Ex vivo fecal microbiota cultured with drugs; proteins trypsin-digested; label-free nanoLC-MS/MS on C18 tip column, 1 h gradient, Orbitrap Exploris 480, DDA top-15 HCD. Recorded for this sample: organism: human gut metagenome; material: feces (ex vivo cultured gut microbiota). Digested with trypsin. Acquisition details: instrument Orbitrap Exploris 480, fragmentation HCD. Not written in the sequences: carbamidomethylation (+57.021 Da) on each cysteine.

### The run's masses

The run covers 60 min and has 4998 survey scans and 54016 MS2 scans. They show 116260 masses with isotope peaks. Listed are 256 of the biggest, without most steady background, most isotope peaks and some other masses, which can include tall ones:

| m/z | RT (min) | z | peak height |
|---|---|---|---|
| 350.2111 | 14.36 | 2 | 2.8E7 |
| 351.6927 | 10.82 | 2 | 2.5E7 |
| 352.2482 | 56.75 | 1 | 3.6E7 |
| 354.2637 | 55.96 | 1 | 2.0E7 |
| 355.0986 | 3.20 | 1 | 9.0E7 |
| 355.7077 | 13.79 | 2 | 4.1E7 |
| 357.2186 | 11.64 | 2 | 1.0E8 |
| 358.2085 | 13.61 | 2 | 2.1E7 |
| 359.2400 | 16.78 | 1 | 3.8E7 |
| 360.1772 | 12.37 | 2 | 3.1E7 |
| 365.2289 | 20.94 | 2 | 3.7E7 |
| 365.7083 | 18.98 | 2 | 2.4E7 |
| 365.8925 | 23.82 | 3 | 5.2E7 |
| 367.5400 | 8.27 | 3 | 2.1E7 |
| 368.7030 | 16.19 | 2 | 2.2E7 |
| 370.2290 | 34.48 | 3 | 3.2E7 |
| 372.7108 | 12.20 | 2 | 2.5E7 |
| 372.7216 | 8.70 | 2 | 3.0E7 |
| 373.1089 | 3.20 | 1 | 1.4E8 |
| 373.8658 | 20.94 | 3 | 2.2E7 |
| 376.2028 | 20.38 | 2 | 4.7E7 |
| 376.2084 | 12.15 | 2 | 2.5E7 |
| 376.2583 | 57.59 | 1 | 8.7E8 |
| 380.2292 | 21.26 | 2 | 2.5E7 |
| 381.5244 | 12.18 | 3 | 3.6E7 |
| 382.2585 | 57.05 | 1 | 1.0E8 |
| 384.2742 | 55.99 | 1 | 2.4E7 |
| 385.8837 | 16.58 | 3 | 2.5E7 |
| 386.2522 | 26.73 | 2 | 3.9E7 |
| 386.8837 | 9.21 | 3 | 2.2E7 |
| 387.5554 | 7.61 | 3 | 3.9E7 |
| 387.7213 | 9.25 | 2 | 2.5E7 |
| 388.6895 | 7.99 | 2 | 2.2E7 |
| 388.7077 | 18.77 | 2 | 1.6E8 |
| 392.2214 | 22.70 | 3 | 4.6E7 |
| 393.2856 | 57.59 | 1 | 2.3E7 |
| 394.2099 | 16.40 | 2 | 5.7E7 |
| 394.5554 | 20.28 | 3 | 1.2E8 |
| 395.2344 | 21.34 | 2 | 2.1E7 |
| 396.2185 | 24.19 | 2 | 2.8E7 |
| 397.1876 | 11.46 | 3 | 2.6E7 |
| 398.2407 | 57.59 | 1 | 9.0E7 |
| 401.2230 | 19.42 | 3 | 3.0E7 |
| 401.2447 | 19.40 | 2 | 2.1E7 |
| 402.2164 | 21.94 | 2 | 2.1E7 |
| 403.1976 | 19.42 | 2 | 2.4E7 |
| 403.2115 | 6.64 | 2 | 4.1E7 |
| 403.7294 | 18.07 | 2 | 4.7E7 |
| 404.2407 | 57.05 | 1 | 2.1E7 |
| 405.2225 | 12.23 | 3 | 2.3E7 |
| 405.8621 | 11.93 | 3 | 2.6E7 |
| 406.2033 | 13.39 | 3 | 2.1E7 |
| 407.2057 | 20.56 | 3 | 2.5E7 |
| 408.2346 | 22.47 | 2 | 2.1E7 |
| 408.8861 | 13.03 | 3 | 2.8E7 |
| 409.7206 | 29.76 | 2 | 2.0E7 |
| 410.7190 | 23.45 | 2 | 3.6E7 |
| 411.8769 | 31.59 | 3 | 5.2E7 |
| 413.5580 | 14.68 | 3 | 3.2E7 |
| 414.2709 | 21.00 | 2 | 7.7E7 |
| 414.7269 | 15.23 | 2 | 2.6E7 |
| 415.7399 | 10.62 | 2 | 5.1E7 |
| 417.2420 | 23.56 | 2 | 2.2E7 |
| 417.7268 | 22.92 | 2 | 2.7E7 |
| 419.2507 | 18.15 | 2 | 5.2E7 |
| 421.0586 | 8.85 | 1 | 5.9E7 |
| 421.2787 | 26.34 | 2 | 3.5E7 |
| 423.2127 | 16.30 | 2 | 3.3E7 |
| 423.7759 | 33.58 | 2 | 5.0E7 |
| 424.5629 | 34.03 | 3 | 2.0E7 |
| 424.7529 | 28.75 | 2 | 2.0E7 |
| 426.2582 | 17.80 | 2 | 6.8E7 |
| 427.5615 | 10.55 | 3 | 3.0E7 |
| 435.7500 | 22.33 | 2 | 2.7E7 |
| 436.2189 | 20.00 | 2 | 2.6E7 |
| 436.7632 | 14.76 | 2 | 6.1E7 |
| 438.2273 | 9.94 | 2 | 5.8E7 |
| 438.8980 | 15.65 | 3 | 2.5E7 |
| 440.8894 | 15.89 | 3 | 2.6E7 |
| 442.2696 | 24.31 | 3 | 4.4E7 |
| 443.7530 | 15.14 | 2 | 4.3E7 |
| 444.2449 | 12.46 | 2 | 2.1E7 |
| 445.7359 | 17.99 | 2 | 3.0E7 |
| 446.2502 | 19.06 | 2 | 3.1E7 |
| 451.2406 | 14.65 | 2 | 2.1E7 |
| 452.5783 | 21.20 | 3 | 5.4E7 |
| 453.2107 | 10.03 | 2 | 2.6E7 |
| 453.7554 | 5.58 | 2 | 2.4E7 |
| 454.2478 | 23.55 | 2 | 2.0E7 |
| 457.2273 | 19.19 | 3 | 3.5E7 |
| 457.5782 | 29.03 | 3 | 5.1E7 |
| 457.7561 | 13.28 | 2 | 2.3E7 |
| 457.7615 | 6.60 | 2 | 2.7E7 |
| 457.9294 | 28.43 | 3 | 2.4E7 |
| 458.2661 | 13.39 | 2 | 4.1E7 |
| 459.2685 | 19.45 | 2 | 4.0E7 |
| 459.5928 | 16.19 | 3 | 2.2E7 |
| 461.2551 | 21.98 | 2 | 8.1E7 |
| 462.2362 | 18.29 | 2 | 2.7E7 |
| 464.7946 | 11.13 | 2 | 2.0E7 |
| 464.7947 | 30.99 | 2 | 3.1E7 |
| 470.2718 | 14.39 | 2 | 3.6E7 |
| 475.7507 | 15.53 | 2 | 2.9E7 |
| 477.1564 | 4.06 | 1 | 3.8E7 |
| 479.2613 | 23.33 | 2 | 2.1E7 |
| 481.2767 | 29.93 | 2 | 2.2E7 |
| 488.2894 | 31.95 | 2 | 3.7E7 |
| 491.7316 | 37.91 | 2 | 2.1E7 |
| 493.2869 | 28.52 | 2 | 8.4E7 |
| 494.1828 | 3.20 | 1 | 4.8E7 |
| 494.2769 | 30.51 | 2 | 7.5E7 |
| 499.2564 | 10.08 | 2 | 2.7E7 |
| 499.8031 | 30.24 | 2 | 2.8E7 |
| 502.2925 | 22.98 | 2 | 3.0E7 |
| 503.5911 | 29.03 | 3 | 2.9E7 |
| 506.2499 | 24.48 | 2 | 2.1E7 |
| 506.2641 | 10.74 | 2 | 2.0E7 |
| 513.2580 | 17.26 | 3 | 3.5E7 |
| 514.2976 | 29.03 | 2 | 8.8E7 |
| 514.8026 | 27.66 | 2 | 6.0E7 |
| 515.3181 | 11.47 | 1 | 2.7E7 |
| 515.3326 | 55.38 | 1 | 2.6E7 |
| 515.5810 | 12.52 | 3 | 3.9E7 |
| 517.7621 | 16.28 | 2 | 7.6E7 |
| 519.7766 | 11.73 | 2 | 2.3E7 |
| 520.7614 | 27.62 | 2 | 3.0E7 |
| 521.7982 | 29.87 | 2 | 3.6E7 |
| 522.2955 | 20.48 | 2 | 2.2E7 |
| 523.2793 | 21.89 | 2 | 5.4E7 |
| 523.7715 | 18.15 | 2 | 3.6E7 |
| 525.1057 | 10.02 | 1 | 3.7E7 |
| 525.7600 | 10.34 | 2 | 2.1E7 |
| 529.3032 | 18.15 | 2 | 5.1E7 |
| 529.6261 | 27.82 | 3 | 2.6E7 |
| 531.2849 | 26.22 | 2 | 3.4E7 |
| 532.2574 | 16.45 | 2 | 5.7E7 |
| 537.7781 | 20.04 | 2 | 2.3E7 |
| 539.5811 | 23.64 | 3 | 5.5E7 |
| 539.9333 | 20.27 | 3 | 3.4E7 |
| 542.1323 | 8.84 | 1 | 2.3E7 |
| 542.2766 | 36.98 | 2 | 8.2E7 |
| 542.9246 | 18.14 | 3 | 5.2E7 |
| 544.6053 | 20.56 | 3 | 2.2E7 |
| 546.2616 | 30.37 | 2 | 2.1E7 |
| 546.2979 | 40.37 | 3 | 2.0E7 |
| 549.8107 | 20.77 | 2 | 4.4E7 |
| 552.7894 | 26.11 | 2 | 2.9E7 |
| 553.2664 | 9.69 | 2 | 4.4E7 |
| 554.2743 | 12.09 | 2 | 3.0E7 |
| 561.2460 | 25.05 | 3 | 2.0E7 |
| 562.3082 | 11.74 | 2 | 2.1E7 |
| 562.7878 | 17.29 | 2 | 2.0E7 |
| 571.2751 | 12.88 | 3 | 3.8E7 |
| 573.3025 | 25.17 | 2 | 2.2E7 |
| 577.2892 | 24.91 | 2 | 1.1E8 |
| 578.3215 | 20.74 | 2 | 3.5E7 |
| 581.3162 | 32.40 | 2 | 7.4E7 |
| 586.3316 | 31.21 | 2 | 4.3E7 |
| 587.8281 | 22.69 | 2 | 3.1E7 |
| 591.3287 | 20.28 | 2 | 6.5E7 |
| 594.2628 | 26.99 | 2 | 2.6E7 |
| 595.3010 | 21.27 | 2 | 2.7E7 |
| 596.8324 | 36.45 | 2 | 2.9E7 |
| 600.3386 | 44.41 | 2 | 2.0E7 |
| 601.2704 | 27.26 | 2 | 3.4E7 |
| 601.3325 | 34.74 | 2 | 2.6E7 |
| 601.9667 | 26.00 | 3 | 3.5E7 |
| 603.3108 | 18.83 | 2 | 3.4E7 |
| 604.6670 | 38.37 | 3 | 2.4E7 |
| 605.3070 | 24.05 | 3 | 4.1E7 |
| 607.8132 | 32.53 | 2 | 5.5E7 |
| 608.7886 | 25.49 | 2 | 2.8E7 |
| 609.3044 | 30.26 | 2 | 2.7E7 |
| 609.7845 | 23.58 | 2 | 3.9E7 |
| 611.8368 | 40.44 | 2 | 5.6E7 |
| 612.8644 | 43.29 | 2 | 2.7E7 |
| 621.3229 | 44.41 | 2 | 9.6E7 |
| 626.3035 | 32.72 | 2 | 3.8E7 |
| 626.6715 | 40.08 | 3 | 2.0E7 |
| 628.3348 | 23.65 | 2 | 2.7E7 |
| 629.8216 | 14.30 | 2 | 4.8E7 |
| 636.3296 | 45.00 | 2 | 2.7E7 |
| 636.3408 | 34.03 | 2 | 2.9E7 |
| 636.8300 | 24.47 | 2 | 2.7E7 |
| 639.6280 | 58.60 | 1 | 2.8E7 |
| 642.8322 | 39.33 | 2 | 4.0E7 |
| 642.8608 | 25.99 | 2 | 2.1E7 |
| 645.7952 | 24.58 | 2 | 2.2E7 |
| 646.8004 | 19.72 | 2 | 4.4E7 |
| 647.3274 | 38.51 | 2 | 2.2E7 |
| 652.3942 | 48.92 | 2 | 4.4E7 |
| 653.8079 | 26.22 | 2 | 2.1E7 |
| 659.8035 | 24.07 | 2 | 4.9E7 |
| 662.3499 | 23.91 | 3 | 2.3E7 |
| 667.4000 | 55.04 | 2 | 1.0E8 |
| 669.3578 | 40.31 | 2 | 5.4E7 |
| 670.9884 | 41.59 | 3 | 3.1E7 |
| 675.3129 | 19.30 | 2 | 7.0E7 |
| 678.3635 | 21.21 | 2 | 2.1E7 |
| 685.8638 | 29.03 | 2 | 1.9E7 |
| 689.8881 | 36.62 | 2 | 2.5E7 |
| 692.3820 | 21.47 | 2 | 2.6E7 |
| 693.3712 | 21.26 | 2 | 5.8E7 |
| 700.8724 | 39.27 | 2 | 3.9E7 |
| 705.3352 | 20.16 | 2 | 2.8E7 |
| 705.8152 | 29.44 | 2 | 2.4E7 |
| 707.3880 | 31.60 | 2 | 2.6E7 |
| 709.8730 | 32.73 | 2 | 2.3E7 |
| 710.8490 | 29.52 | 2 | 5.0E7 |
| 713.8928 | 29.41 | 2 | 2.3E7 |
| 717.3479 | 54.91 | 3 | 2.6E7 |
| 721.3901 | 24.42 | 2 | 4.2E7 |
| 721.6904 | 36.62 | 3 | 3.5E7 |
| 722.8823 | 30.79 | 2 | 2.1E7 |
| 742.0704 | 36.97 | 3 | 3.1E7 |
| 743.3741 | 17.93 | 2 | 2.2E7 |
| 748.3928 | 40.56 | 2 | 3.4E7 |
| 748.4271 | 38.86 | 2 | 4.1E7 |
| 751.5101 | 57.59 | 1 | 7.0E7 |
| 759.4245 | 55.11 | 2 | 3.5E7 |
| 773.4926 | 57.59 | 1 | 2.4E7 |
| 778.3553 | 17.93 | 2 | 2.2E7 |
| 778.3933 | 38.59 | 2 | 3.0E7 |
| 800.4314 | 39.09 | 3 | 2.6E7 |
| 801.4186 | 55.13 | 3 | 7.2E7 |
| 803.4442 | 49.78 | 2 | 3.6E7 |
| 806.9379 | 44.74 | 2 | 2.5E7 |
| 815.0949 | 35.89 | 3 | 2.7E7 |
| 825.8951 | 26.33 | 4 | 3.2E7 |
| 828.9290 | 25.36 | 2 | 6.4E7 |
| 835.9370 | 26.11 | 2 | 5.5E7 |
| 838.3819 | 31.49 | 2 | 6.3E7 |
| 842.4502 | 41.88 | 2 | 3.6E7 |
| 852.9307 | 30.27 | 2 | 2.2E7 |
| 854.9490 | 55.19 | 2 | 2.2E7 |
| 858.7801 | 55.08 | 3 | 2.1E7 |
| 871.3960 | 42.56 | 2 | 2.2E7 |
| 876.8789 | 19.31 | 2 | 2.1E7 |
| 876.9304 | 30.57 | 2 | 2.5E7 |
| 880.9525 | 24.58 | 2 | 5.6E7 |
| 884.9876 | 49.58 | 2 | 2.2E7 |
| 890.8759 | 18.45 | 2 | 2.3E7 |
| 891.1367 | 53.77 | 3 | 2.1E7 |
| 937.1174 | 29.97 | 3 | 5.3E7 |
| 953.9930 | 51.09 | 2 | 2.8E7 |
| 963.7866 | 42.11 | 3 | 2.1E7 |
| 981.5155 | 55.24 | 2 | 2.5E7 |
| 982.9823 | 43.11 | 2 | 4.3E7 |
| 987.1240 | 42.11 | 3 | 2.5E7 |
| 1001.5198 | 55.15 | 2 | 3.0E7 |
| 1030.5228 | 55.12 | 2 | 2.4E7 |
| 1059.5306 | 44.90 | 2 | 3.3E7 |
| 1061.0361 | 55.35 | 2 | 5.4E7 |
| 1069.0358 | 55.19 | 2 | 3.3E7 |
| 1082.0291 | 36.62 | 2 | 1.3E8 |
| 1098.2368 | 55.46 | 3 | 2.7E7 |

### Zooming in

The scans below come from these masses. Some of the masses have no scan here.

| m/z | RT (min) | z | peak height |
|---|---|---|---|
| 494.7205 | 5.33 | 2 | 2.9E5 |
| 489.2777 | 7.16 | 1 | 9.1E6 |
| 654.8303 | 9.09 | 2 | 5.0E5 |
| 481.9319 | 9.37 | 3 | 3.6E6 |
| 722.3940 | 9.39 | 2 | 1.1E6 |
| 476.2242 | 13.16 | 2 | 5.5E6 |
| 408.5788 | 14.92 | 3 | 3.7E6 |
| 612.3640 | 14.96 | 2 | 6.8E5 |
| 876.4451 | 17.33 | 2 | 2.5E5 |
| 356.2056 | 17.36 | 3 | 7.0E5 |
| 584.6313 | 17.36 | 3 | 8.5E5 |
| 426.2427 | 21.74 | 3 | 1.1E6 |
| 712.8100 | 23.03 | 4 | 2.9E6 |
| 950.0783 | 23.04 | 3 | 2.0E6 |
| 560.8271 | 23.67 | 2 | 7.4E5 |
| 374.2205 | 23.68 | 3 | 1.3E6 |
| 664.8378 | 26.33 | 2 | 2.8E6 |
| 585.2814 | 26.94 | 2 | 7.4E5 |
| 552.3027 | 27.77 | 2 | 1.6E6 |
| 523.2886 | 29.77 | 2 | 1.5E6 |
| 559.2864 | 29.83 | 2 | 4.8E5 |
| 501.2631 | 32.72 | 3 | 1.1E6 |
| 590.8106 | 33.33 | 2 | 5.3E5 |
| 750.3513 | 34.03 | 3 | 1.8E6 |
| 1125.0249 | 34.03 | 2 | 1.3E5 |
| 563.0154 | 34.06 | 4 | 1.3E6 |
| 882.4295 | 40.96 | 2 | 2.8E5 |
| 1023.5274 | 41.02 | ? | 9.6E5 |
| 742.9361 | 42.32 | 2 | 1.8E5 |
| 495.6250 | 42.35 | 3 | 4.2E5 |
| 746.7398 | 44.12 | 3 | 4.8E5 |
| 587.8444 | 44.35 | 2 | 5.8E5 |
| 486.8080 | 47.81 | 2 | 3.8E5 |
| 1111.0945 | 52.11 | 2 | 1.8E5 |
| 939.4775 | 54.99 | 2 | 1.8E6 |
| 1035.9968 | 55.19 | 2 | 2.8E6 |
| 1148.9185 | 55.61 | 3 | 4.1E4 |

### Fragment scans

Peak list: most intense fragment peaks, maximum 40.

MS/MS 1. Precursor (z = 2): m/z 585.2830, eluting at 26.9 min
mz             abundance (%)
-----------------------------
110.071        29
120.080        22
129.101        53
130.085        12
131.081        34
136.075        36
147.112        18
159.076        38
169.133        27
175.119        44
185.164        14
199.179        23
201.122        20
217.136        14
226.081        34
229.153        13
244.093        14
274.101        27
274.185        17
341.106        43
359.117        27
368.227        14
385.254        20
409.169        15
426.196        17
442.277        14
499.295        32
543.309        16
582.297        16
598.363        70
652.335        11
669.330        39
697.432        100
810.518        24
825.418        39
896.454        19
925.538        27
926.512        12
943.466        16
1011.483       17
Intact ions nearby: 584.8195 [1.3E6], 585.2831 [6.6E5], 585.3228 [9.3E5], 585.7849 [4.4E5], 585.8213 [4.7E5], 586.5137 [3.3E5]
ID: SADAGVSPYFR
Match confidence: 0.99
Peak annotations: immonium F at 120.08, a(2) at 131.08, immonium Y at 136.08, b(2) at 159.08, y(1) at 175.12, b(3) at 274.10, y(4) at 582.30, y(5) at 669.33, y(7) at 825.42, y(8) at 896.45, y(9) at 1011.48

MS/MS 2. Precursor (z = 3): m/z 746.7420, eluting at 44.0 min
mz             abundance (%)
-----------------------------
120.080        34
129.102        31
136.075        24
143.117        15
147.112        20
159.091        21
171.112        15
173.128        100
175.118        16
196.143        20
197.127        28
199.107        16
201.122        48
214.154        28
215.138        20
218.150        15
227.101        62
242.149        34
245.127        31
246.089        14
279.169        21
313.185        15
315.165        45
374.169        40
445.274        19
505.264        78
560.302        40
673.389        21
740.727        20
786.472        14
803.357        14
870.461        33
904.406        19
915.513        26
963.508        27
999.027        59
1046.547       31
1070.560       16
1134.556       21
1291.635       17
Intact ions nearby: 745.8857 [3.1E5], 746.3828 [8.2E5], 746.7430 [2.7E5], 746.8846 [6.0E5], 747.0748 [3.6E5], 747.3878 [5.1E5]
ID: QLASVGIRPWLLTGDNEAAAR
Match confidence: 0.90
Peak annotations: immonium W at 159.09, y(1) at 175.12, a(2) at 214.15, b(2) at 242.15, b(3) at 313.19, internal ASVG at 315.17, precursor-H2O+++ at 740.73, y(8) at 803.36, y(16)++ at 870.46, y(9) at 904.41, y(18)++ at 963.51, y(19)++ at 999.03

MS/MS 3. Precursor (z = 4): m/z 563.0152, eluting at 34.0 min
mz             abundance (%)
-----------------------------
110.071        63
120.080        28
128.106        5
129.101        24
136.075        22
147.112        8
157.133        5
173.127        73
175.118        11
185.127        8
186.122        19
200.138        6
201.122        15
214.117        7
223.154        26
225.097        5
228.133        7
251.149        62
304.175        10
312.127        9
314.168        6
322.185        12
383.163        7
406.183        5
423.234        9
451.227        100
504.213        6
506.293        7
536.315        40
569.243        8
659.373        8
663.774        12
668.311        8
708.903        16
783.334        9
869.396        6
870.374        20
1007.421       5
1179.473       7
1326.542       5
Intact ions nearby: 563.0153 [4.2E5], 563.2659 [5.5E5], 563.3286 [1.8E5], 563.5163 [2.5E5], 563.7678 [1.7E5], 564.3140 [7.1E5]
ID: TVSSHALNIFGDHSDVYACR
Match confidence: 0.99
Peak annotations: immonium H at 110.07, immonium F at 120.08, immonium Y at 136.08, internal AL-CO at 157.13, a(2) at 173.13, y(1) at 175.12, internal AL at 185.13, internal LN-CO at 200.14, b(2) at 201.12, internal SH at 225.10, internal LN at 228.13, internal SSH at 312.13, internal HAL at 322.19, y(6)-H2O++ at 383.16, y(3) at 406.18, y(8)++ at 504.21, y(4) at 569.24, y(11)++ at 663.77, y(5) at 668.31, y(6) at 783.33, y(15)++ at 869.40, y(7) at 870.37, y(8) at 1007.42, y(10) at 1179.47, y(11) at 1326.54

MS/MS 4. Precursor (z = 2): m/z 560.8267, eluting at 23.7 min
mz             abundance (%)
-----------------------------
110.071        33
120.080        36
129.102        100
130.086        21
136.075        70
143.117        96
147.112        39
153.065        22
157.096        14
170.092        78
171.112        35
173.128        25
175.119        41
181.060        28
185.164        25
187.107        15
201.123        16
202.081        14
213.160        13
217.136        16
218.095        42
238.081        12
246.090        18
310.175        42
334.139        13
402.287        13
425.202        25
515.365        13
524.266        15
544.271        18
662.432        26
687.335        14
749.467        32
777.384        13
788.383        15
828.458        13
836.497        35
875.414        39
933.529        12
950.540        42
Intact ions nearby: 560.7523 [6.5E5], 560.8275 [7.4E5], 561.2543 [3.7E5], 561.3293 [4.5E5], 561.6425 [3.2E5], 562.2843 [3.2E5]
ID: GLNSSFIVRK
Match confidence: 0.99
Peak annotations: immonium F at 120.08, y(1)-H2O at 129.10, y(1)-NH3 at 130.09, a(2) at 143.12, y(1) at 147.11, b(2) at 171.11, y(4) at 515.37, y(5) at 662.43, y(6) at 749.47, y(7) at 836.50, y(8) at 950.54
Likely interfering peptide: NMSTYVDYK, 2+, precursor 560.75. Ions: b(2) at 246.09, y(2) at 310.18, y(3) at 425.20, y(4) at 524.27, y(5) at 687.34, y(6) at 788.38, y(7) at 875.41

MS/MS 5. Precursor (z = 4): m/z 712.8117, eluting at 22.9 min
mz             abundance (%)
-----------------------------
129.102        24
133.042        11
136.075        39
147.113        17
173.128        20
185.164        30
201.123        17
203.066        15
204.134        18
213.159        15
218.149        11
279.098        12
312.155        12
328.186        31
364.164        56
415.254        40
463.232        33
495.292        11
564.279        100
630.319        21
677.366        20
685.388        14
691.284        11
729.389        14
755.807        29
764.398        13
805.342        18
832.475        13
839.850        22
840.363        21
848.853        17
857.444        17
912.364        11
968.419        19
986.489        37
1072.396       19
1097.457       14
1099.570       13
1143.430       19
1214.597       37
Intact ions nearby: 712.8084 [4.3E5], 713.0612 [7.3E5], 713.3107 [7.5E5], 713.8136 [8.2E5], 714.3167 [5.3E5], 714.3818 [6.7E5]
ID: YDSSQGKYEHADEVSASDDSITVCGK
Match confidence: 0.90
Peak annotations: y(1)-H2O at 129.10, immonium C(cam) at 133.04, immonium Y at 136.08, y(1) at 147.11, internal SI-CO at 173.13, internal SI at 201.12, internal DS at 203.07, y(2) at 204.13, b(2) at 279.10, y(3) at 364.16, y(4) at 463.23, y(5) at 564.28, y(6) at 677.37, b(12)++ at 691.28, b(13)++ at 755.81, y(7) at 764.40, b(14)++ at 805.34, b(15)-H2O++ at 839.85, b(15)++ at 848.85, b(8)-NH3 at 912.36

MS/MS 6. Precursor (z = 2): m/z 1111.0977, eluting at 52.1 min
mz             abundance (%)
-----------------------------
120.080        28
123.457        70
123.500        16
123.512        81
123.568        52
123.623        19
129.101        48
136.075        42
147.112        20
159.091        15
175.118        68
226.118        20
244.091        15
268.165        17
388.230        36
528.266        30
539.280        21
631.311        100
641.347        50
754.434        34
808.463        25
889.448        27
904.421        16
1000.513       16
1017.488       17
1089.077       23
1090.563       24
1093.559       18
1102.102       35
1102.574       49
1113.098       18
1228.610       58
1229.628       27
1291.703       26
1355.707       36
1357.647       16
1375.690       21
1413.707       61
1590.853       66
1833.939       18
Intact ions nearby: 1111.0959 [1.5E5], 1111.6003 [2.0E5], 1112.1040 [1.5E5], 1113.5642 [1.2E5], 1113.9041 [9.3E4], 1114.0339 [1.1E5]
ID: [Gln->pyro-Glu]-QLASVGIRPWLLTGDNEAAAR
Match confidence: 0.90
Peak annotations: immonium W at 159.09, y(1) at 175.12, a(3) at 268.17, y(4) at 388.23, b(6) at 539.28, y(6) at 631.31, b(8) at 808.46, y(10) at 1017.49, precursor-NH3++ at 1102.57, y(13) at 1413.71, b(15) at 1590.85, b(17) at 1833.94

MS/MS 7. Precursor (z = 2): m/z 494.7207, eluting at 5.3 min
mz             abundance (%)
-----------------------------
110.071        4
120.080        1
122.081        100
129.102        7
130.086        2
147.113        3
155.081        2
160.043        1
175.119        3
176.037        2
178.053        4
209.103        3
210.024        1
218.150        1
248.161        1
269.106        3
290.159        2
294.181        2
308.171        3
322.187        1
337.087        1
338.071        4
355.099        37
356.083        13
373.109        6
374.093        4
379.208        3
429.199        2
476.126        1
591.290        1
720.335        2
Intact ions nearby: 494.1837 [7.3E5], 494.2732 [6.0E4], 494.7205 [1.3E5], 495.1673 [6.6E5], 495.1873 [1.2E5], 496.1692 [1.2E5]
ID: MHEMAGGGAK
Match confidence: 0.90
Peak annotations: immonium H at 110.07, y(1)-H2O at 129.10, y(1)-NH3 at 130.09, y(1) at 147.11, y(2) at 218.15, b(2) at 269.11, y(9)++ at 429.20, y(7) at 591.29, y(8) at 720.34

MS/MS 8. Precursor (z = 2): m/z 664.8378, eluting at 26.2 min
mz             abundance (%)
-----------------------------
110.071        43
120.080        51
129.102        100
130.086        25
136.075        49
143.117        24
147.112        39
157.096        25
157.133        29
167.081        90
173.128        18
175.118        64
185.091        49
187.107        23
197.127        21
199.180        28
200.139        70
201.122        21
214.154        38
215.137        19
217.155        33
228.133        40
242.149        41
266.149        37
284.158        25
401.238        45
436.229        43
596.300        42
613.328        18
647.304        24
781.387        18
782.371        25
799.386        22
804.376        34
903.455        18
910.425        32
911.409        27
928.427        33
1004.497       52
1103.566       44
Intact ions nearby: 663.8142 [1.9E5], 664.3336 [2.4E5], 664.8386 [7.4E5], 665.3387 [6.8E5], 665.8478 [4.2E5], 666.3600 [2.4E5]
ID: QIVSNAGEEPSVV
Match confidence: 0.90
Peak annotations: a(2) at 214.15, y(2) at 217.16, b(2) at 242.15, internal PSV-H2O at 266.15, internal PSV at 284.16, y(4) at 401.24, b(6)-NH3 at 596.30, b(6) at 613.33, b(8)-H2O at 781.39, b(8)-NH3 at 782.37, b(8) at 799.39, b(9)-H2O at 910.43, b(9)-NH3 at 911.41, b(9) at 928.43

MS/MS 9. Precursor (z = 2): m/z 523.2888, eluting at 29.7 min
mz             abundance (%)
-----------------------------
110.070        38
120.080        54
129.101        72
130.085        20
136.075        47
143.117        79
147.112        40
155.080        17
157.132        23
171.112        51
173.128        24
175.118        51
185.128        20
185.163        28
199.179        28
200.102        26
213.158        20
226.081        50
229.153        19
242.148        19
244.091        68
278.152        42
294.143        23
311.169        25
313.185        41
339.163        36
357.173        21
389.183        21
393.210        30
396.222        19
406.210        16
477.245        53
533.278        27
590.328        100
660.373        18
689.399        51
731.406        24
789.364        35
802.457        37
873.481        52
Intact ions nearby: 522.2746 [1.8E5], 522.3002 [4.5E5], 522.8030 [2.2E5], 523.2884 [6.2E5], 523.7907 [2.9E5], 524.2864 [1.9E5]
ID: ENLVLAQMK
Match confidence: 0.99
Peak annotations: y(1)-H2O at 129.10, y(1)-NH3 at 130.09, y(1) at 147.11, b(2)-H2O at 226.08, b(2) at 244.09, y(2) at 278.15, internal LAQ at 313.19, b(3)-H2O at 339.16, b(3) at 357.17, y(3)-NH3 at 389.18, y(3) at 406.21, y(4) at 477.25, y(5) at 590.33, y(6) at 689.40

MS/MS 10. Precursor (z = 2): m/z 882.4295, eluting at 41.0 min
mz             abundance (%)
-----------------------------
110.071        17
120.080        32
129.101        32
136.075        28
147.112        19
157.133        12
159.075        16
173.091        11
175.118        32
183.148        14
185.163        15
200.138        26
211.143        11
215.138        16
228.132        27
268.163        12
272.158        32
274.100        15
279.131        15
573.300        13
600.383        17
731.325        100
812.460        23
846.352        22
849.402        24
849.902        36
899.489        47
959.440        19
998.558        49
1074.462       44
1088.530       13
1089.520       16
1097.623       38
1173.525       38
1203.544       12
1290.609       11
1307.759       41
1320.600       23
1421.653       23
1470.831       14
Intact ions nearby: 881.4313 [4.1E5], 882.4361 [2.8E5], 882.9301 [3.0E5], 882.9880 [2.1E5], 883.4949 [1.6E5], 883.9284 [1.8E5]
ID: SALATFVDIDPQSEDR
Match confidence: 0.99
Peak annotations: immonium F at 120.08, b(2) at 159.08, y(1) at 175.12, b(3) at 272.16, b(6)-H2O at 573.30, y(6) at 731.33, y(7) at 846.35, y(8) at 959.44, y(9) at 1074.46, y(10) at 1173.53, y(11) at 1320.60, y(12) at 1421.65

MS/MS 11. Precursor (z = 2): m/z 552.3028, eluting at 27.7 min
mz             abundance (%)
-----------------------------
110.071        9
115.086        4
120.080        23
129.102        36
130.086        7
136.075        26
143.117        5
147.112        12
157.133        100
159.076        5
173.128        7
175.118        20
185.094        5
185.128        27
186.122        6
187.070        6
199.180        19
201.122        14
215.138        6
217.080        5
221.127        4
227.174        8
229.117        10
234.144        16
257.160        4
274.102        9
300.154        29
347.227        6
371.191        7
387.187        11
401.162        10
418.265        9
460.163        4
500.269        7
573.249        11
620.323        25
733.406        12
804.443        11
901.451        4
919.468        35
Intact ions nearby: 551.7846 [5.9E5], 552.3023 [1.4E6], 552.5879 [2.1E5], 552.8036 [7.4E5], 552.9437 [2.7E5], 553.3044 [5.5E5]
ID: AIDAISDAISK
Match confidence: 0.99
Peak annotations: y(1)-H2O at 129.10, y(1)-NH3 at 130.09, y(1) at 147.11, a(2) at 157.13, internal DA-CO at 159.08, internal IS-CO at 173.13, b(2) at 185.13, internal DA at 187.07, internal IS at 201.12, internal ID at 229.12, y(2) at 234.14, internal SDA at 274.10, b(3) at 300.15, y(3) at 347.23, b(4) at 371.19, internal DAIS at 387.19, y(4) at 418.27, y(6) at 620.32, y(7) at 733.41, y(8) at 804.44, y(9)-H2O at 901.45, y(9) at 919.47

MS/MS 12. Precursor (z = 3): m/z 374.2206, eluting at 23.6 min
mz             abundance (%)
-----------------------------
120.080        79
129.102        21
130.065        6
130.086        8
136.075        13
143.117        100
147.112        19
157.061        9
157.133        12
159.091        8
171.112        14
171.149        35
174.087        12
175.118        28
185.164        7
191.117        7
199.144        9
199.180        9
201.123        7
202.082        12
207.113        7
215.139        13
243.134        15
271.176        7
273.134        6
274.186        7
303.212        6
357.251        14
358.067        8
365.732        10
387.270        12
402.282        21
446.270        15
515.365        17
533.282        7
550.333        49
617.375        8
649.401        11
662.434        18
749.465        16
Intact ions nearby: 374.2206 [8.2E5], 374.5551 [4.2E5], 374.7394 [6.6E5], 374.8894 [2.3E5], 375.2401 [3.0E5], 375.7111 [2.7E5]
Same neutral mass as scan 4, at another charge and at about the same time. Recurring here: that scan's b(2), y(1), y(4), y(5) and y(6).
ID: GLNSSFIVRK
Match confidence: 0.99
Peak annotations: immonium F at 120.08, y(1)-H2O at 129.10, y(1)-NH3 at 130.09, a(2) at 143.12, y(1) at 147.11, b(2) at 171.11, internal NS-CO at 174.09, internal NS at 202.08, y(2) at 303.21, y(3) at 402.28, y(4) at 515.37, y(5) at 662.43, y(6) at 749.47

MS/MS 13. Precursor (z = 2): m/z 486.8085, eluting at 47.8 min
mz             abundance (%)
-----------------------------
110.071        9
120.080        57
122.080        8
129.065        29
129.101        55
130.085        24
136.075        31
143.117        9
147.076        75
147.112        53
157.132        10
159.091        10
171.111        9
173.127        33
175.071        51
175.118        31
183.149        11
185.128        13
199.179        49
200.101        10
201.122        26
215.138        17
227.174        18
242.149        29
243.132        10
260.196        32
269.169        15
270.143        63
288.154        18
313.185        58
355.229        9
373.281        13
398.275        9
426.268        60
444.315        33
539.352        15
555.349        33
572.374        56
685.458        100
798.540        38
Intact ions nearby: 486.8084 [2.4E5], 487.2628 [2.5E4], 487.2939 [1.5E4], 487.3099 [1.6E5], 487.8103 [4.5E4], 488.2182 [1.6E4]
ID: SSLIQALLK
Match confidence: 0.99
Peak annotations: y(1)-H2O at 129.10, y(1)-NH3 at 130.09, a(2) at 147.08, y(1) at 147.11, internal AL-CO at 157.13, internal SL-CO at 173.13, b(2) at 175.07, internal AL at 185.13, internal LI-CO at 199.18, internal QA at 200.10, internal SL at 201.12, internal LI at 227.17, internal IQ at 242.15, y(2) at 260.20, b(3)-H2O at 270.14, b(3) at 288.15, internal IQA at 313.19, y(3) at 373.28, internal LIQA at 426.27, y(4) at 444.32, y(5)-NH3 at 555.35, y(5) at 572.37, y(6) at 685.46, y(7) at 798.54

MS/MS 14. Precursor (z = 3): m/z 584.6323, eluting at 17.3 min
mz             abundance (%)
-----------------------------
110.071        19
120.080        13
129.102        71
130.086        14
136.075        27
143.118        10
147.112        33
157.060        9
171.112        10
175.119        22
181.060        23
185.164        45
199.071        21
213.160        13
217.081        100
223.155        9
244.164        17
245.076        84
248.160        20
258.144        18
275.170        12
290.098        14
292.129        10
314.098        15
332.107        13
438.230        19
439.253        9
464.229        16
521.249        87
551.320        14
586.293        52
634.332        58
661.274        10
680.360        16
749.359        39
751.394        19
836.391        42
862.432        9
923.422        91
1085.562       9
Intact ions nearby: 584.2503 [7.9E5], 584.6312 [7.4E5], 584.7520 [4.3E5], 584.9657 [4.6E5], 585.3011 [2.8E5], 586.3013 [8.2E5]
ID: VIKDNTSDQAELYQK
Match confidence: 0.99
Peak annotations: y(1)-H2O at 129.10, y(1)-NH3 at 130.09, immonium Y at 136.08, y(1) at 147.11, a(2) at 185.16, b(2) at 213.16, y(2)-NH3 at 258.14, y(2) at 275.17, y(3) at 438.23, b(4)-NH3 at 439.25, y(4) at 551.32, y(5) at 680.36, y(6) at 751.39, y(7)-NH3 at 862.43
Likely interfering peptide: DESSDLGGTMR, 2+, precursor 584.25. Ions: y(1) at 175.12, b(2) at 245.08, b(3) at 332.11, y(4) at 464.23, y(5) at 521.25, y(6) at 634.33, y(7) at 749.36, y(8) at 836.39, y(9) at 923.42

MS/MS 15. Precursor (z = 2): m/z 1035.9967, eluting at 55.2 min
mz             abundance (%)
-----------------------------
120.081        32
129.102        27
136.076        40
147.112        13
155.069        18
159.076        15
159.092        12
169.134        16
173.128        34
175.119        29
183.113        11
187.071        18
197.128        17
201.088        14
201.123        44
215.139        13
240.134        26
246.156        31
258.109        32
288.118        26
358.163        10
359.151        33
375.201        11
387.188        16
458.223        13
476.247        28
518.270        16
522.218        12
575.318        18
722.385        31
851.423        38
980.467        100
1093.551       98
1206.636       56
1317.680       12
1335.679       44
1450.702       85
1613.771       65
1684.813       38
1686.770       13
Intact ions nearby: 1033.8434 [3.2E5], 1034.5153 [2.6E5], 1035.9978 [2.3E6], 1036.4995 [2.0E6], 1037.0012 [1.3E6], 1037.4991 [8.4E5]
ID: VTGEAYDELIEEFVTEAR
Match confidence: 0.99
Peak annotations: immonium F at 120.08, immonium Y at 136.08, internal TG at 159.08, a(2) at 173.13, y(1) at 175.12, b(2)-H2O at 183.11, internal GE at 187.07, internal EA at 201.09, b(2) at 201.12, b(3)-H2O at 240.13, y(2) at 246.16, internal GEA at 258.11, internal TGE at 288.12, internal DEL at 358.16, y(3) at 375.20, b(4) at 387.19, b(5) at 458.22, y(4) at 476.25, y(5) at 575.32, y(6) at 722.39, y(7) at 851.42, y(8) at 980.47, y(9) at 1093.55, y(10) at 1206.64, y(11)-H2O at 1317.68, y(11) at 1335.68, y(12) at 1450.70, y(13) at 1613.77, y(14) at 1684.81

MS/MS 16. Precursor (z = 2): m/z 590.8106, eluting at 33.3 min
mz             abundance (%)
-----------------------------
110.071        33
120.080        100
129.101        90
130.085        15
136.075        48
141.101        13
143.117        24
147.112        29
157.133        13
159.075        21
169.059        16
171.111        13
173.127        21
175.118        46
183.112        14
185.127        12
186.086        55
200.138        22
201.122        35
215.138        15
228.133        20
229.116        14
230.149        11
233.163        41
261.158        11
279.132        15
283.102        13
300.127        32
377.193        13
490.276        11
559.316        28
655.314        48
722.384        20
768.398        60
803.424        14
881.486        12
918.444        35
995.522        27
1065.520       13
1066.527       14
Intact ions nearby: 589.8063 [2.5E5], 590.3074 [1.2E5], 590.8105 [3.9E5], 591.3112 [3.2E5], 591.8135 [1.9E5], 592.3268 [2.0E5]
ID: GQNILGYRPY
Match confidence: 0.99
Peak annotations: immonium Y at 136.08, b(2)-NH3 at 169.06, b(2) at 186.09, y(2) at 279.13, b(3)-NH3 at 283.10, b(3) at 300.13, internal GYR at 377.19, internal LGYR at 490.28, y(5) at 655.31, y(6) at 768.40, y(7) at 881.49, y(8) at 995.52

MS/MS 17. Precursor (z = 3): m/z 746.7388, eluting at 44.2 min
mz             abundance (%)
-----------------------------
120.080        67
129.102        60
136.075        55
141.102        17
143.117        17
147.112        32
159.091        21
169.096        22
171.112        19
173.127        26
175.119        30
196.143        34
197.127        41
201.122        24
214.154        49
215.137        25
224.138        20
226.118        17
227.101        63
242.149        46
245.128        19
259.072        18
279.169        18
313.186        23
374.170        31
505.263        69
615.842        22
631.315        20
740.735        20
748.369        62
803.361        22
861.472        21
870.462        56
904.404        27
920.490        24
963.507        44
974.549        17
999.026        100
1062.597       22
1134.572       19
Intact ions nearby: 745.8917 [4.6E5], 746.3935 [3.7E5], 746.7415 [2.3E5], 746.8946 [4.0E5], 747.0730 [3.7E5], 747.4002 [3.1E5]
Same precursor as scan 2 and at about the same time. Shared peaks include scan 2's b(2), b(3), y(1), y(8), y(9), y(16)++, y(18)++ and y(19)++.
ID: QLASVGIRPWLLTGDNEAAAR
Match confidence: 0.90
Peak annotations: immonium W at 159.09, y(1) at 175.12, a(2) at 214.15, b(2)-H2O at 224.14, b(2) at 242.15, b(3) at 313.19, y(6) at 631.32, precursor-H2O+++ at 740.74, y(8) at 803.36, b(16)++ at 861.47, y(16)++ at 870.46, y(9) at 904.40, y(18)++ at 963.51, y(19)++ at 999.03

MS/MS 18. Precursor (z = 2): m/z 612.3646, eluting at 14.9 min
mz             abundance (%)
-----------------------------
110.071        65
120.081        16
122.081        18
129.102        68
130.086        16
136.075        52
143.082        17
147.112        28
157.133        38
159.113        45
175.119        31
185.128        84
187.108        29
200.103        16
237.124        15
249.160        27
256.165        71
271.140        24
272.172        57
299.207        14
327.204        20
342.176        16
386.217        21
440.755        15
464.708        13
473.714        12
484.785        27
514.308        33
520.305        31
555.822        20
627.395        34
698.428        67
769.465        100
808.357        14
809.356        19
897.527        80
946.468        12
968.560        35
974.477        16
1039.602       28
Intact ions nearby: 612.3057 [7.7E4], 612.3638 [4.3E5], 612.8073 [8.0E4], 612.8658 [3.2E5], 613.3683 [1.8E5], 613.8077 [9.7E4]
ID: LAAAQAAIKNPR
Match confidence: 0.99
Peak annotations: internal AA at 143.08, a(2) at 157.13, y(1) at 175.12, b(2) at 185.13, internal AQ at 200.10, b(3) at 256.17, internal AAQ at 271.14, y(2) at 272.17, a(4) at 299.21, b(4) at 327.20, internal AAAQ at 342.18, y(3) at 386.22, y(8)-NH3++ at 440.76, y(9)++ at 484.79, y(4) at 514.31, y(10)++ at 520.31, y(11)++ at 555.82, y(5) at 627.40, y(6) at 698.43, y(7) at 769.47, y(8) at 897.53, y(9) at 968.56, y(10) at 1039.60

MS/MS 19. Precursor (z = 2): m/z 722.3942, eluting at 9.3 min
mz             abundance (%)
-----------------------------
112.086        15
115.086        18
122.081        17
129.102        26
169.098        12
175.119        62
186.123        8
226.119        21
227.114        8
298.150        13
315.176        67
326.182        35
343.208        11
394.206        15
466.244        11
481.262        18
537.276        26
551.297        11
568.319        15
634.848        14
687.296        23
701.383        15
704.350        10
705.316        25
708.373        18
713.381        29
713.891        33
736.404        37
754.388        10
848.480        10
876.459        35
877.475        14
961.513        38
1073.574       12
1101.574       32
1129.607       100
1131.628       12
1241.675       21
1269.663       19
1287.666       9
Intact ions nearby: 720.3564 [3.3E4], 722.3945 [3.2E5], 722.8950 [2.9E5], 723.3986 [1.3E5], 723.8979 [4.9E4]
ID: ASRPAPQPAPQPAR
Match confidence: 0.90
Peak annotations: immonium R-NH3 at 112.09, internal PA at 169.10, y(1) at 175.12, internal PQ at 226.12, b(3)-NH3 at 298.15, b(3) at 315.18, y(3)-NH3 at 326.18, y(3) at 343.21, b(8)-H2O++ at 394.21, b(5)-NH3 at 466.24, y(9)++ at 481.26, b(11)++ at 551.30, y(5) at 568.32, y(12)-NH3++ at 634.85, b(7) at 708.37, precursor-H2O++ at 713.38, precursor-NH3++ at 713.89, y(7) at 736.40, b(9) at 876.46, y(9) at 961.51, a(11) at 1073.57, b(11) at 1101.57, y(11) at 1129.61, a(13) at 1241.68, b(13) at 1269.66

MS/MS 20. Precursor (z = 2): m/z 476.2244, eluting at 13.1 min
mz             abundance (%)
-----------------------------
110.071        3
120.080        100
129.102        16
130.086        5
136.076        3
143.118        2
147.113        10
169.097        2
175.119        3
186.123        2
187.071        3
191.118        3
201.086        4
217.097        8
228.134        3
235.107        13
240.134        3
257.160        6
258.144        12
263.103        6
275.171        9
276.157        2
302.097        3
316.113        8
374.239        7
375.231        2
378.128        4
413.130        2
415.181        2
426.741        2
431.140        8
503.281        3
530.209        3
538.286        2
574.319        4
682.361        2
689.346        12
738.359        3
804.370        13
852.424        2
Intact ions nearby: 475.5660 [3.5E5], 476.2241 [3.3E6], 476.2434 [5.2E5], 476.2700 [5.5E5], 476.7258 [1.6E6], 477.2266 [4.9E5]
ID: FDDAEVQK
Match confidence: 0.99
Peak annotations: immonium F at 120.08, y(1)-H2O at 129.10, y(1)-NH3 at 130.09, y(1) at 147.11, internal DA at 187.07, internal AE at 201.09, internal VQ at 228.13, a(2) at 235.11, y(2)-H2O at 257.16, y(2)-NH3 at 258.14, b(2) at 263.10, y(2) at 275.17, internal DDA at 302.10, internal DAE at 316.11, y(3) at 374.24, b(3) at 378.13, internal DAEV at 415.18, internal DDAE at 431.14, y(4) at 503.28, y(5) at 574.32, y(6) at 689.35, y(7) at 804.37

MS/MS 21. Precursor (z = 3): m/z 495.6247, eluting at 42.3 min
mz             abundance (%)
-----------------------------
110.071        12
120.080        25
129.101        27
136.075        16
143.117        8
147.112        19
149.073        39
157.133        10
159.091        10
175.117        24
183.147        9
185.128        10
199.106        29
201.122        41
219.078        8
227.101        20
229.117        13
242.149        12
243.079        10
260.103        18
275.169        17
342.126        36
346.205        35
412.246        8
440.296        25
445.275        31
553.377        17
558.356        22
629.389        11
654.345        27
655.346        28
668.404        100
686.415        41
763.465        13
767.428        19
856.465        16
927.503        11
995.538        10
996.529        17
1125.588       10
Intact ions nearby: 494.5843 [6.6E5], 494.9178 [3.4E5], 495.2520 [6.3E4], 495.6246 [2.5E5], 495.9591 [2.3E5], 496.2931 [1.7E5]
ID: RVLALDMGALVAGAK
Match confidence: 0.99
Peak annotations: b(2)-NH3++ at 120.08, y(1)-H2O at 129.10, y(1) at 147.11, internal LA-CO at 157.13, internal LA at 185.13, y(2)-NH3 at 201.12, internal LD at 229.12, internal GAL at 242.15, internal MGA at 260.10, y(3) at 275.17, y(4) at 346.21, b(4) at 440.30, y(5) at 445.28, b(5) at 553.38, y(6) at 558.36, y(7) at 629.39, b(6) at 668.40, y(8) at 686.42, b(8) at 856.47, b(9) at 927.50

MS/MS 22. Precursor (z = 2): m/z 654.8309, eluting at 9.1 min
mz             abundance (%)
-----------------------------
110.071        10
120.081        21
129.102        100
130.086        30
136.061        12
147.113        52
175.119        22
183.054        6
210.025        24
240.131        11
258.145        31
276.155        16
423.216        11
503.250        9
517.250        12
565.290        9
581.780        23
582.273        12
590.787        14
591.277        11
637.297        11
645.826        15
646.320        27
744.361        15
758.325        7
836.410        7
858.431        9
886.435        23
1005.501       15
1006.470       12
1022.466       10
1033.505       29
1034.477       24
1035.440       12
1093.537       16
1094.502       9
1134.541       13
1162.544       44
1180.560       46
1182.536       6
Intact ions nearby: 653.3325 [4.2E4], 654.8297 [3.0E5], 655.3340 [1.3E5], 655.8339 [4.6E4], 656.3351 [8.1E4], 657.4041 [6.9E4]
ID: KSAADRDAAFEK
Match confidence: 0.99
Peak annotations: immonium F at 120.08, y(1)-H2O at 129.10, y(1)-NH3 at 130.09, y(1) at 147.11, y(2)-H2O at 258.15, y(2) at 276.16, y(3) at 423.22, b(10)++ at 517.25, y(5) at 565.29, b(11)++ at 581.78, y(11)-NH3++ at 582.27, y(11)++ at 590.79, precursor-H2O++ at 645.83, precursor-NH3++ at 646.32, b(7) at 744.36, y(7) at 836.41, b(9) at 886.44, b(10) at 1033.51, y(10) at 1093.54, b(11) at 1162.54, y(11) at 1180.56

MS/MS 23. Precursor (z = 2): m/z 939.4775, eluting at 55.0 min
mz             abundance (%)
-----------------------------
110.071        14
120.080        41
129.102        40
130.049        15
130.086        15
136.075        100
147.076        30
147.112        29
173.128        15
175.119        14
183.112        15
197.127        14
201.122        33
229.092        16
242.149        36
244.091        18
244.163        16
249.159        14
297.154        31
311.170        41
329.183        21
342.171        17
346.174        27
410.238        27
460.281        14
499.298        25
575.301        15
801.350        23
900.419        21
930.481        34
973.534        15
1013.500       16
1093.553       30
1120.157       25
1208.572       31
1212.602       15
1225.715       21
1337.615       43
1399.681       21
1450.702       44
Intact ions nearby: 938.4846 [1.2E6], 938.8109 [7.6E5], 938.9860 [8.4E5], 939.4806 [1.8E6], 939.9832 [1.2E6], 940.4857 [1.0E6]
ID: GALSVLEDYGNALDDVVK
Match confidence: 0.99
Peak annotations: y(1)-H2O at 129.10, y(1)-NH3 at 130.09, immonium Y at 136.08, y(1) at 147.11, internal LS-CO at 173.13, internal LS-H2O at 183.11, internal LS at 201.12, b(3) at 242.15, b(4)-H2O at 311.17, b(4) at 329.18, b(5)-H2O at 410.24, y(5) at 575.30, y(9) at 930.48, y(10) at 1093.55, y(11) at 1208.57, y(12) at 1337.62, y(13) at 1450.70

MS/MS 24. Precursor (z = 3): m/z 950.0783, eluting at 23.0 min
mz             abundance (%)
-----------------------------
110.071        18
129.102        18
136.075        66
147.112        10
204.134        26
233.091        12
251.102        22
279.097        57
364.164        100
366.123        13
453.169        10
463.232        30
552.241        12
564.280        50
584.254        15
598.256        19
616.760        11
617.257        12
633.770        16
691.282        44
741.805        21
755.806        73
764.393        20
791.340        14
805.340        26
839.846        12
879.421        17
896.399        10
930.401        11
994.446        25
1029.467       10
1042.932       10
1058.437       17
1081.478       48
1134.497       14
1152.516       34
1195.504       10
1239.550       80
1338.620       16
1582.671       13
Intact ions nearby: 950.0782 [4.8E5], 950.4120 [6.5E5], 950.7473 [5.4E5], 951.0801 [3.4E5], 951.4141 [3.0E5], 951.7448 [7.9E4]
The same neutral mass as scan 5, in a different charge state and at about the same time. The peaks in common include that scan's b(13)++, b(14)++, y(1), y(2), y(3), y(4), y(5) and y(7).
ID: YDSSQGKYEHADEVSASDDSITVCGK
Match confidence: 0.99
Peak annotations: immonium H at 110.07, y(1)-H2O at 129.10, immonium Y at 136.08, y(1) at 147.11, y(2) at 204.13, a(2) at 251.10, b(2) at 279.10, y(3) at 364.16, b(3) at 366.12, internal EHAD at 453.17, y(4) at 463.23, y(5) at 564.28, b(10)++ at 598.26, b(11)++ at 633.77, b(12)++ at 691.28, b(13)++ at 755.81, y(7) at 764.39, b(14)++ at 805.34, b(15)-H2O++ at 839.85, y(8) at 879.42, y(9) at 994.45, b(9) at 1058.44, y(10) at 1081.48, y(21)++ at 1134.50, y(11) at 1152.52, b(10) at 1195.50, y(12) at 1239.55, y(13) at 1338.62, y(15) at 1582.67

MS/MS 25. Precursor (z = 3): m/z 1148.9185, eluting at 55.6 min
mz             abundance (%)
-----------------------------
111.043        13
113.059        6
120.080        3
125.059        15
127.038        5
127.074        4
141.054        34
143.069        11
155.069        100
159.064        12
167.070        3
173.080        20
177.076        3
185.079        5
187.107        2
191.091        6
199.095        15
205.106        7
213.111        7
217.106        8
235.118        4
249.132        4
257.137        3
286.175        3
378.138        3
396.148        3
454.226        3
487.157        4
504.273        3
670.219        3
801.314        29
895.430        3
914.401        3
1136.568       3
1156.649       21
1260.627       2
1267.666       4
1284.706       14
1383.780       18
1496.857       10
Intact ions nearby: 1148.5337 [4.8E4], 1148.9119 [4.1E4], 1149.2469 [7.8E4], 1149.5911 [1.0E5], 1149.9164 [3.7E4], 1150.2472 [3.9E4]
ID: no confident match

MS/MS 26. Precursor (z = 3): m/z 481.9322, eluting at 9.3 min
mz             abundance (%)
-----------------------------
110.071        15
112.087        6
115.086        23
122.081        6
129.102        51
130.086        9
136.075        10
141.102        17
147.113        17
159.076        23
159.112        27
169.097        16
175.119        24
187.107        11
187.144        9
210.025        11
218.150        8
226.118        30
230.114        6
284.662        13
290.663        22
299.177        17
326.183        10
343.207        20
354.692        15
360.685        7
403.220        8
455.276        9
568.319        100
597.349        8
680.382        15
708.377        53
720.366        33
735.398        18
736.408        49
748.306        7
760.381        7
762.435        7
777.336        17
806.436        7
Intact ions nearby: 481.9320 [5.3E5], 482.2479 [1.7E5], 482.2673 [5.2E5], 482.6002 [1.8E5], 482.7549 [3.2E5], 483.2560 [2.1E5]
Same neutral mass as scan 19, in a different charge state and at about the same time. Shared peaks include that scan's b(7), y(1), y(3), y(5) and y(7).
ID: ASRPAPQPAPQPAR
Match confidence: 0.99
Peak annotations: immonium R-NH3 at 112.09, internal PA-CO at 141.10, b(2) at 159.08, internal PA at 169.10, y(1) at 175.12, internal PQ at 226.12, y(5)++ at 284.66, b(6)++ at 290.66, y(3)-NH3 at 326.18, y(3) at 343.21, b(7)++ at 354.69, b(8)++ at 403.22, y(5) at 568.32, a(7) at 680.38, b(7) at 708.38, y(7) at 736.41

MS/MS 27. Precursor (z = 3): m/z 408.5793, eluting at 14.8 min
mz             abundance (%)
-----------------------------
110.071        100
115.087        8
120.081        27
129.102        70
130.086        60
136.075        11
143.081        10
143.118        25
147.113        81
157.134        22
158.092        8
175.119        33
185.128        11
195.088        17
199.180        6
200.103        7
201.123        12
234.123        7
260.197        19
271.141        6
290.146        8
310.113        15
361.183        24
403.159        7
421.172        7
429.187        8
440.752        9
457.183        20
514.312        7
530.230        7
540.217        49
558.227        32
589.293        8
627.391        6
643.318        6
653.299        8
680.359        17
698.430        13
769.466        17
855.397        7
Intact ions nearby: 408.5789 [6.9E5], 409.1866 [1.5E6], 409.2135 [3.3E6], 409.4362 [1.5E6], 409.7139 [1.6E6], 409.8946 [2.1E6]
The same neutral mass as scan 18, in a different charge state and at about the same time. Recurring here: scan 18's b(2), y(1), y(4), y(5), y(6) and y(7).
ID: LAAAQAAIKNPR
Match confidence: 0.99
Peak annotations: a(2) at 157.13, y(1)-NH3 at 158.09, y(1) at 175.12, b(2) at 185.13, y(8)-NH3++ at 440.75, y(4) at 514.31, y(5) at 627.39, y(6) at 698.43, y(7) at 769.47

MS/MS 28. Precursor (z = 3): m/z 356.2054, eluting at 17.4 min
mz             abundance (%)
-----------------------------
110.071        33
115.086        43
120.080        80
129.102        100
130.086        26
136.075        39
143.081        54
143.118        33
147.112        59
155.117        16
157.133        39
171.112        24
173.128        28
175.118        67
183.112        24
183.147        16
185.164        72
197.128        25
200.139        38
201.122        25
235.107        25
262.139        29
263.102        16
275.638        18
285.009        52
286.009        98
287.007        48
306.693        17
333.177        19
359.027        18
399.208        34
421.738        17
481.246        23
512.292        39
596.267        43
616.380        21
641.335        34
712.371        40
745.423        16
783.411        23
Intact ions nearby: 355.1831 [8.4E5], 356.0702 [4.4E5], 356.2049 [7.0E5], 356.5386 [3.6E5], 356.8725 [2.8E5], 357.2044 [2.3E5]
ID: IVAAAELSHR
Match confidence: 0.99
Peak annotations: immonium H at 110.07, y(1) at 175.12, a(2) at 185.16, y(3) at 399.21, y(4) at 512.29, y(5) at 641.34, y(6) at 712.37, y(7) at 783.41

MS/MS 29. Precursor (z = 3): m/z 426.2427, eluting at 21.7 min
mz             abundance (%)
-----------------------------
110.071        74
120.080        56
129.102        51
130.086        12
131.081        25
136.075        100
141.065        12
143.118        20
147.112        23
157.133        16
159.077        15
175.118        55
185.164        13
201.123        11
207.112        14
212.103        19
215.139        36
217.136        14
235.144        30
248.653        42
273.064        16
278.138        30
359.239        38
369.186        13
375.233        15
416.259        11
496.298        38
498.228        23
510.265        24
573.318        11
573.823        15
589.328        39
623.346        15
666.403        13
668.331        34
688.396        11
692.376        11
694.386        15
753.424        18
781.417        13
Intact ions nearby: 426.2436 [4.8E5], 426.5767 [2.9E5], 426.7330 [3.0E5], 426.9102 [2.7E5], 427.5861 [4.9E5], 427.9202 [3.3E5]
ID: RPDEIGIHALR
Match confidence: 0.99
Peak annotations: immonium H at 110.07, y(1) at 175.12, y(4)++ at 248.65, y(3) at 359.24, b(3) at 369.19, y(4) at 496.30, b(4) at 498.23, y(6) at 666.40, b(6) at 668.33, a(7) at 753.42, b(7) at 781.42

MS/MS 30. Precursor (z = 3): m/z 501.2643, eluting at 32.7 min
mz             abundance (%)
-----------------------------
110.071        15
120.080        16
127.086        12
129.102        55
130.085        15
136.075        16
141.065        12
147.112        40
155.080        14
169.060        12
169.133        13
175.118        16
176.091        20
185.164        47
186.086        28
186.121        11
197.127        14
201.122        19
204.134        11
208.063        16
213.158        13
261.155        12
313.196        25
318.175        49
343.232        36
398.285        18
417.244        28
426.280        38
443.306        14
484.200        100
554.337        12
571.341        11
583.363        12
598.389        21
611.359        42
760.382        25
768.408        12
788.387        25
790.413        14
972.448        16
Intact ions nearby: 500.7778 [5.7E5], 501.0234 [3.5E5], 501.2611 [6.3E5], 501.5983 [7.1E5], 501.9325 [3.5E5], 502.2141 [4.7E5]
ID: RGVIQGMDDLVGGGK
Match confidence: 0.99
Peak annotations: y(1)-H2O at 129.10, y(1)-NH3 at 130.09, y(1) at 147.11, y(2)-H2O at 186.12, y(2) at 204.13, y(3) at 261.16, b(3) at 313.20, y(4) at 318.18, a(4) at 398.29, y(5) at 417.24, b(4) at 426.28, b(5) at 554.34, a(6) at 583.36, b(6) at 611.36, y(8) at 760.38, b(9) at 972.45

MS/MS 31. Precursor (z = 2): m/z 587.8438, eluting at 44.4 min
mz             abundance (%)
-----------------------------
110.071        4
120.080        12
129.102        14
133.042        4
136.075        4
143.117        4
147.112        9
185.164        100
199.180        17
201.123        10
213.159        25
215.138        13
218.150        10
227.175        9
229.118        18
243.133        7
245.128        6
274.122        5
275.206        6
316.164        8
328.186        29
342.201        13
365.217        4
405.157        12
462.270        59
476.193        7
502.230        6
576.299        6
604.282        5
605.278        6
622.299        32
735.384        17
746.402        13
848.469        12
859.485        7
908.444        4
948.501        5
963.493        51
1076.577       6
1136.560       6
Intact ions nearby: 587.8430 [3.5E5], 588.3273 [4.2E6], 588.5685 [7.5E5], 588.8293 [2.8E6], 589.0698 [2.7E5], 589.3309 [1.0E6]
ID: IILQLFDNAK
Match confidence: 0.90
Peak annotations: immonium F at 120.08, y(1)-H2O at 129.10, y(1) at 147.11, a(2) at 199.18, y(2)-NH3 at 201.12, y(2) at 218.15, b(2) at 227.18, y(8) at 948.50
Likely interfering peptide: VIDLICPFAK, 2+, precursor 588.33. Ions: b(2) at 213.16, b(3) at 328.19, y(3) at 365.22, y(4) at 462.27, y(5) at 622.30, y(6) at 735.38, y(7) at 848.47, y(8) at 963.49, y(9) at 1076.58

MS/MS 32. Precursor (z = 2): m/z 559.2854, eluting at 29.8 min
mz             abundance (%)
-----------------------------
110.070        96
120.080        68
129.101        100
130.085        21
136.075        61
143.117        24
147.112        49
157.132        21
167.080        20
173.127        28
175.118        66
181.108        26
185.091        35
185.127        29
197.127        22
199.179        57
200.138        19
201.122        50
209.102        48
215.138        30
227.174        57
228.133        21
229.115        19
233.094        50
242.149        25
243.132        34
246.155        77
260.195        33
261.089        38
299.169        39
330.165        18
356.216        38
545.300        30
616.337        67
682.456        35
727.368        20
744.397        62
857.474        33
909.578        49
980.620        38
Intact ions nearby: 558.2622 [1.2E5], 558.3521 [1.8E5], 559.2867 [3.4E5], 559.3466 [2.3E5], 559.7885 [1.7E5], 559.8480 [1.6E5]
ID: EMIQALADAR
Match confidence: 0.99
Peak annotations: y(1) at 175.12, a(2) at 233.09, y(2) at 246.16, b(2) at 261.09, y(5) at 545.30, y(6) at 616.34, y(7)-NH3 at 727.37, y(7) at 744.40, y(8) at 857.47

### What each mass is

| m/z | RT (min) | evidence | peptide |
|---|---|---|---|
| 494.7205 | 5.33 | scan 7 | MHEMAGGGAK |
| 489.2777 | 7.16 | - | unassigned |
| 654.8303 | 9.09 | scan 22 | KSAADRDAAFEK |
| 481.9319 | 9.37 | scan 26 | ASRPAPQPAPQPAR |
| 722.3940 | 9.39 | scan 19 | ASRPAPQPAPQPAR |
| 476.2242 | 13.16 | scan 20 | FDDAEVQK |
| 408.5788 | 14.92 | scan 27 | LAAAQAAIKNPR |
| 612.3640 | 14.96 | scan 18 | LAAAQAAIKNPR |
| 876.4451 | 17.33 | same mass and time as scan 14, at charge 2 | VIKDNTSDQAELYQK |
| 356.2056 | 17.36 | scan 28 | IVAAAELSHR |
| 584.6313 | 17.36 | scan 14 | VIKDNTSDQAELYQK |
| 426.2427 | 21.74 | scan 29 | RPDEIGIHALR |
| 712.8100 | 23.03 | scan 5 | YDSSQGKYEHADEVSASDDSITVCGK |
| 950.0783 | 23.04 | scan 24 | YDSSQGKYEHADEVSASDDSITVCGK |
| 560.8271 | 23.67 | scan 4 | GLNSSFIVRK |
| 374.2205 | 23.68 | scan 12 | GLNSSFIVRK |
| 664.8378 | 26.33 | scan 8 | QIVSNAGEEPSVV |
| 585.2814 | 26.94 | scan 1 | SADAGVSPYFR |
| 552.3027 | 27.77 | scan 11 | AIDAISDAISK |
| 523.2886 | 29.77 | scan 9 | ENLVLAQMK |
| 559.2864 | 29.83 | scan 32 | EMIQALADAR |
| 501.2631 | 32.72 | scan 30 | RGVIQGMDDLVGGGK |
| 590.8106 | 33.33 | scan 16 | GQNILGYRPY |
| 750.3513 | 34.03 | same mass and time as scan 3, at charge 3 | TVSSHALNIFGDHSDVYACR |
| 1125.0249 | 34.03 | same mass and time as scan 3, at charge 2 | TVSSHALNIFGDHSDVYACR |
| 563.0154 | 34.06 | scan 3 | TVSSHALNIFGDHSDVYACR |
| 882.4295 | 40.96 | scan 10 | SALATFVDIDPQSEDR |
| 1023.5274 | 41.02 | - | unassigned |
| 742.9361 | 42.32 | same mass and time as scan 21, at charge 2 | RVLALDMGALVAGAK |
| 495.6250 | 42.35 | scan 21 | RVLALDMGALVAGAK |
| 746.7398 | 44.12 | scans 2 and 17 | QLASVGIRPWLLTGDNEAAAR |
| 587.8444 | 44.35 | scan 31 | IILQLFDNAK |
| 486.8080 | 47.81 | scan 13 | SSLIQALLK |
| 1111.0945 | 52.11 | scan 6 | [Gln->pyro-Glu]-QLASVGIRPWLLTGDNEAAAR |
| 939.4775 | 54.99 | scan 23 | GALSVLEDYGNALDDVVK |
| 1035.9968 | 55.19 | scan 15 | VTGEAYDELIEEFVTEAR |
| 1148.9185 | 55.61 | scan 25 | unassigned |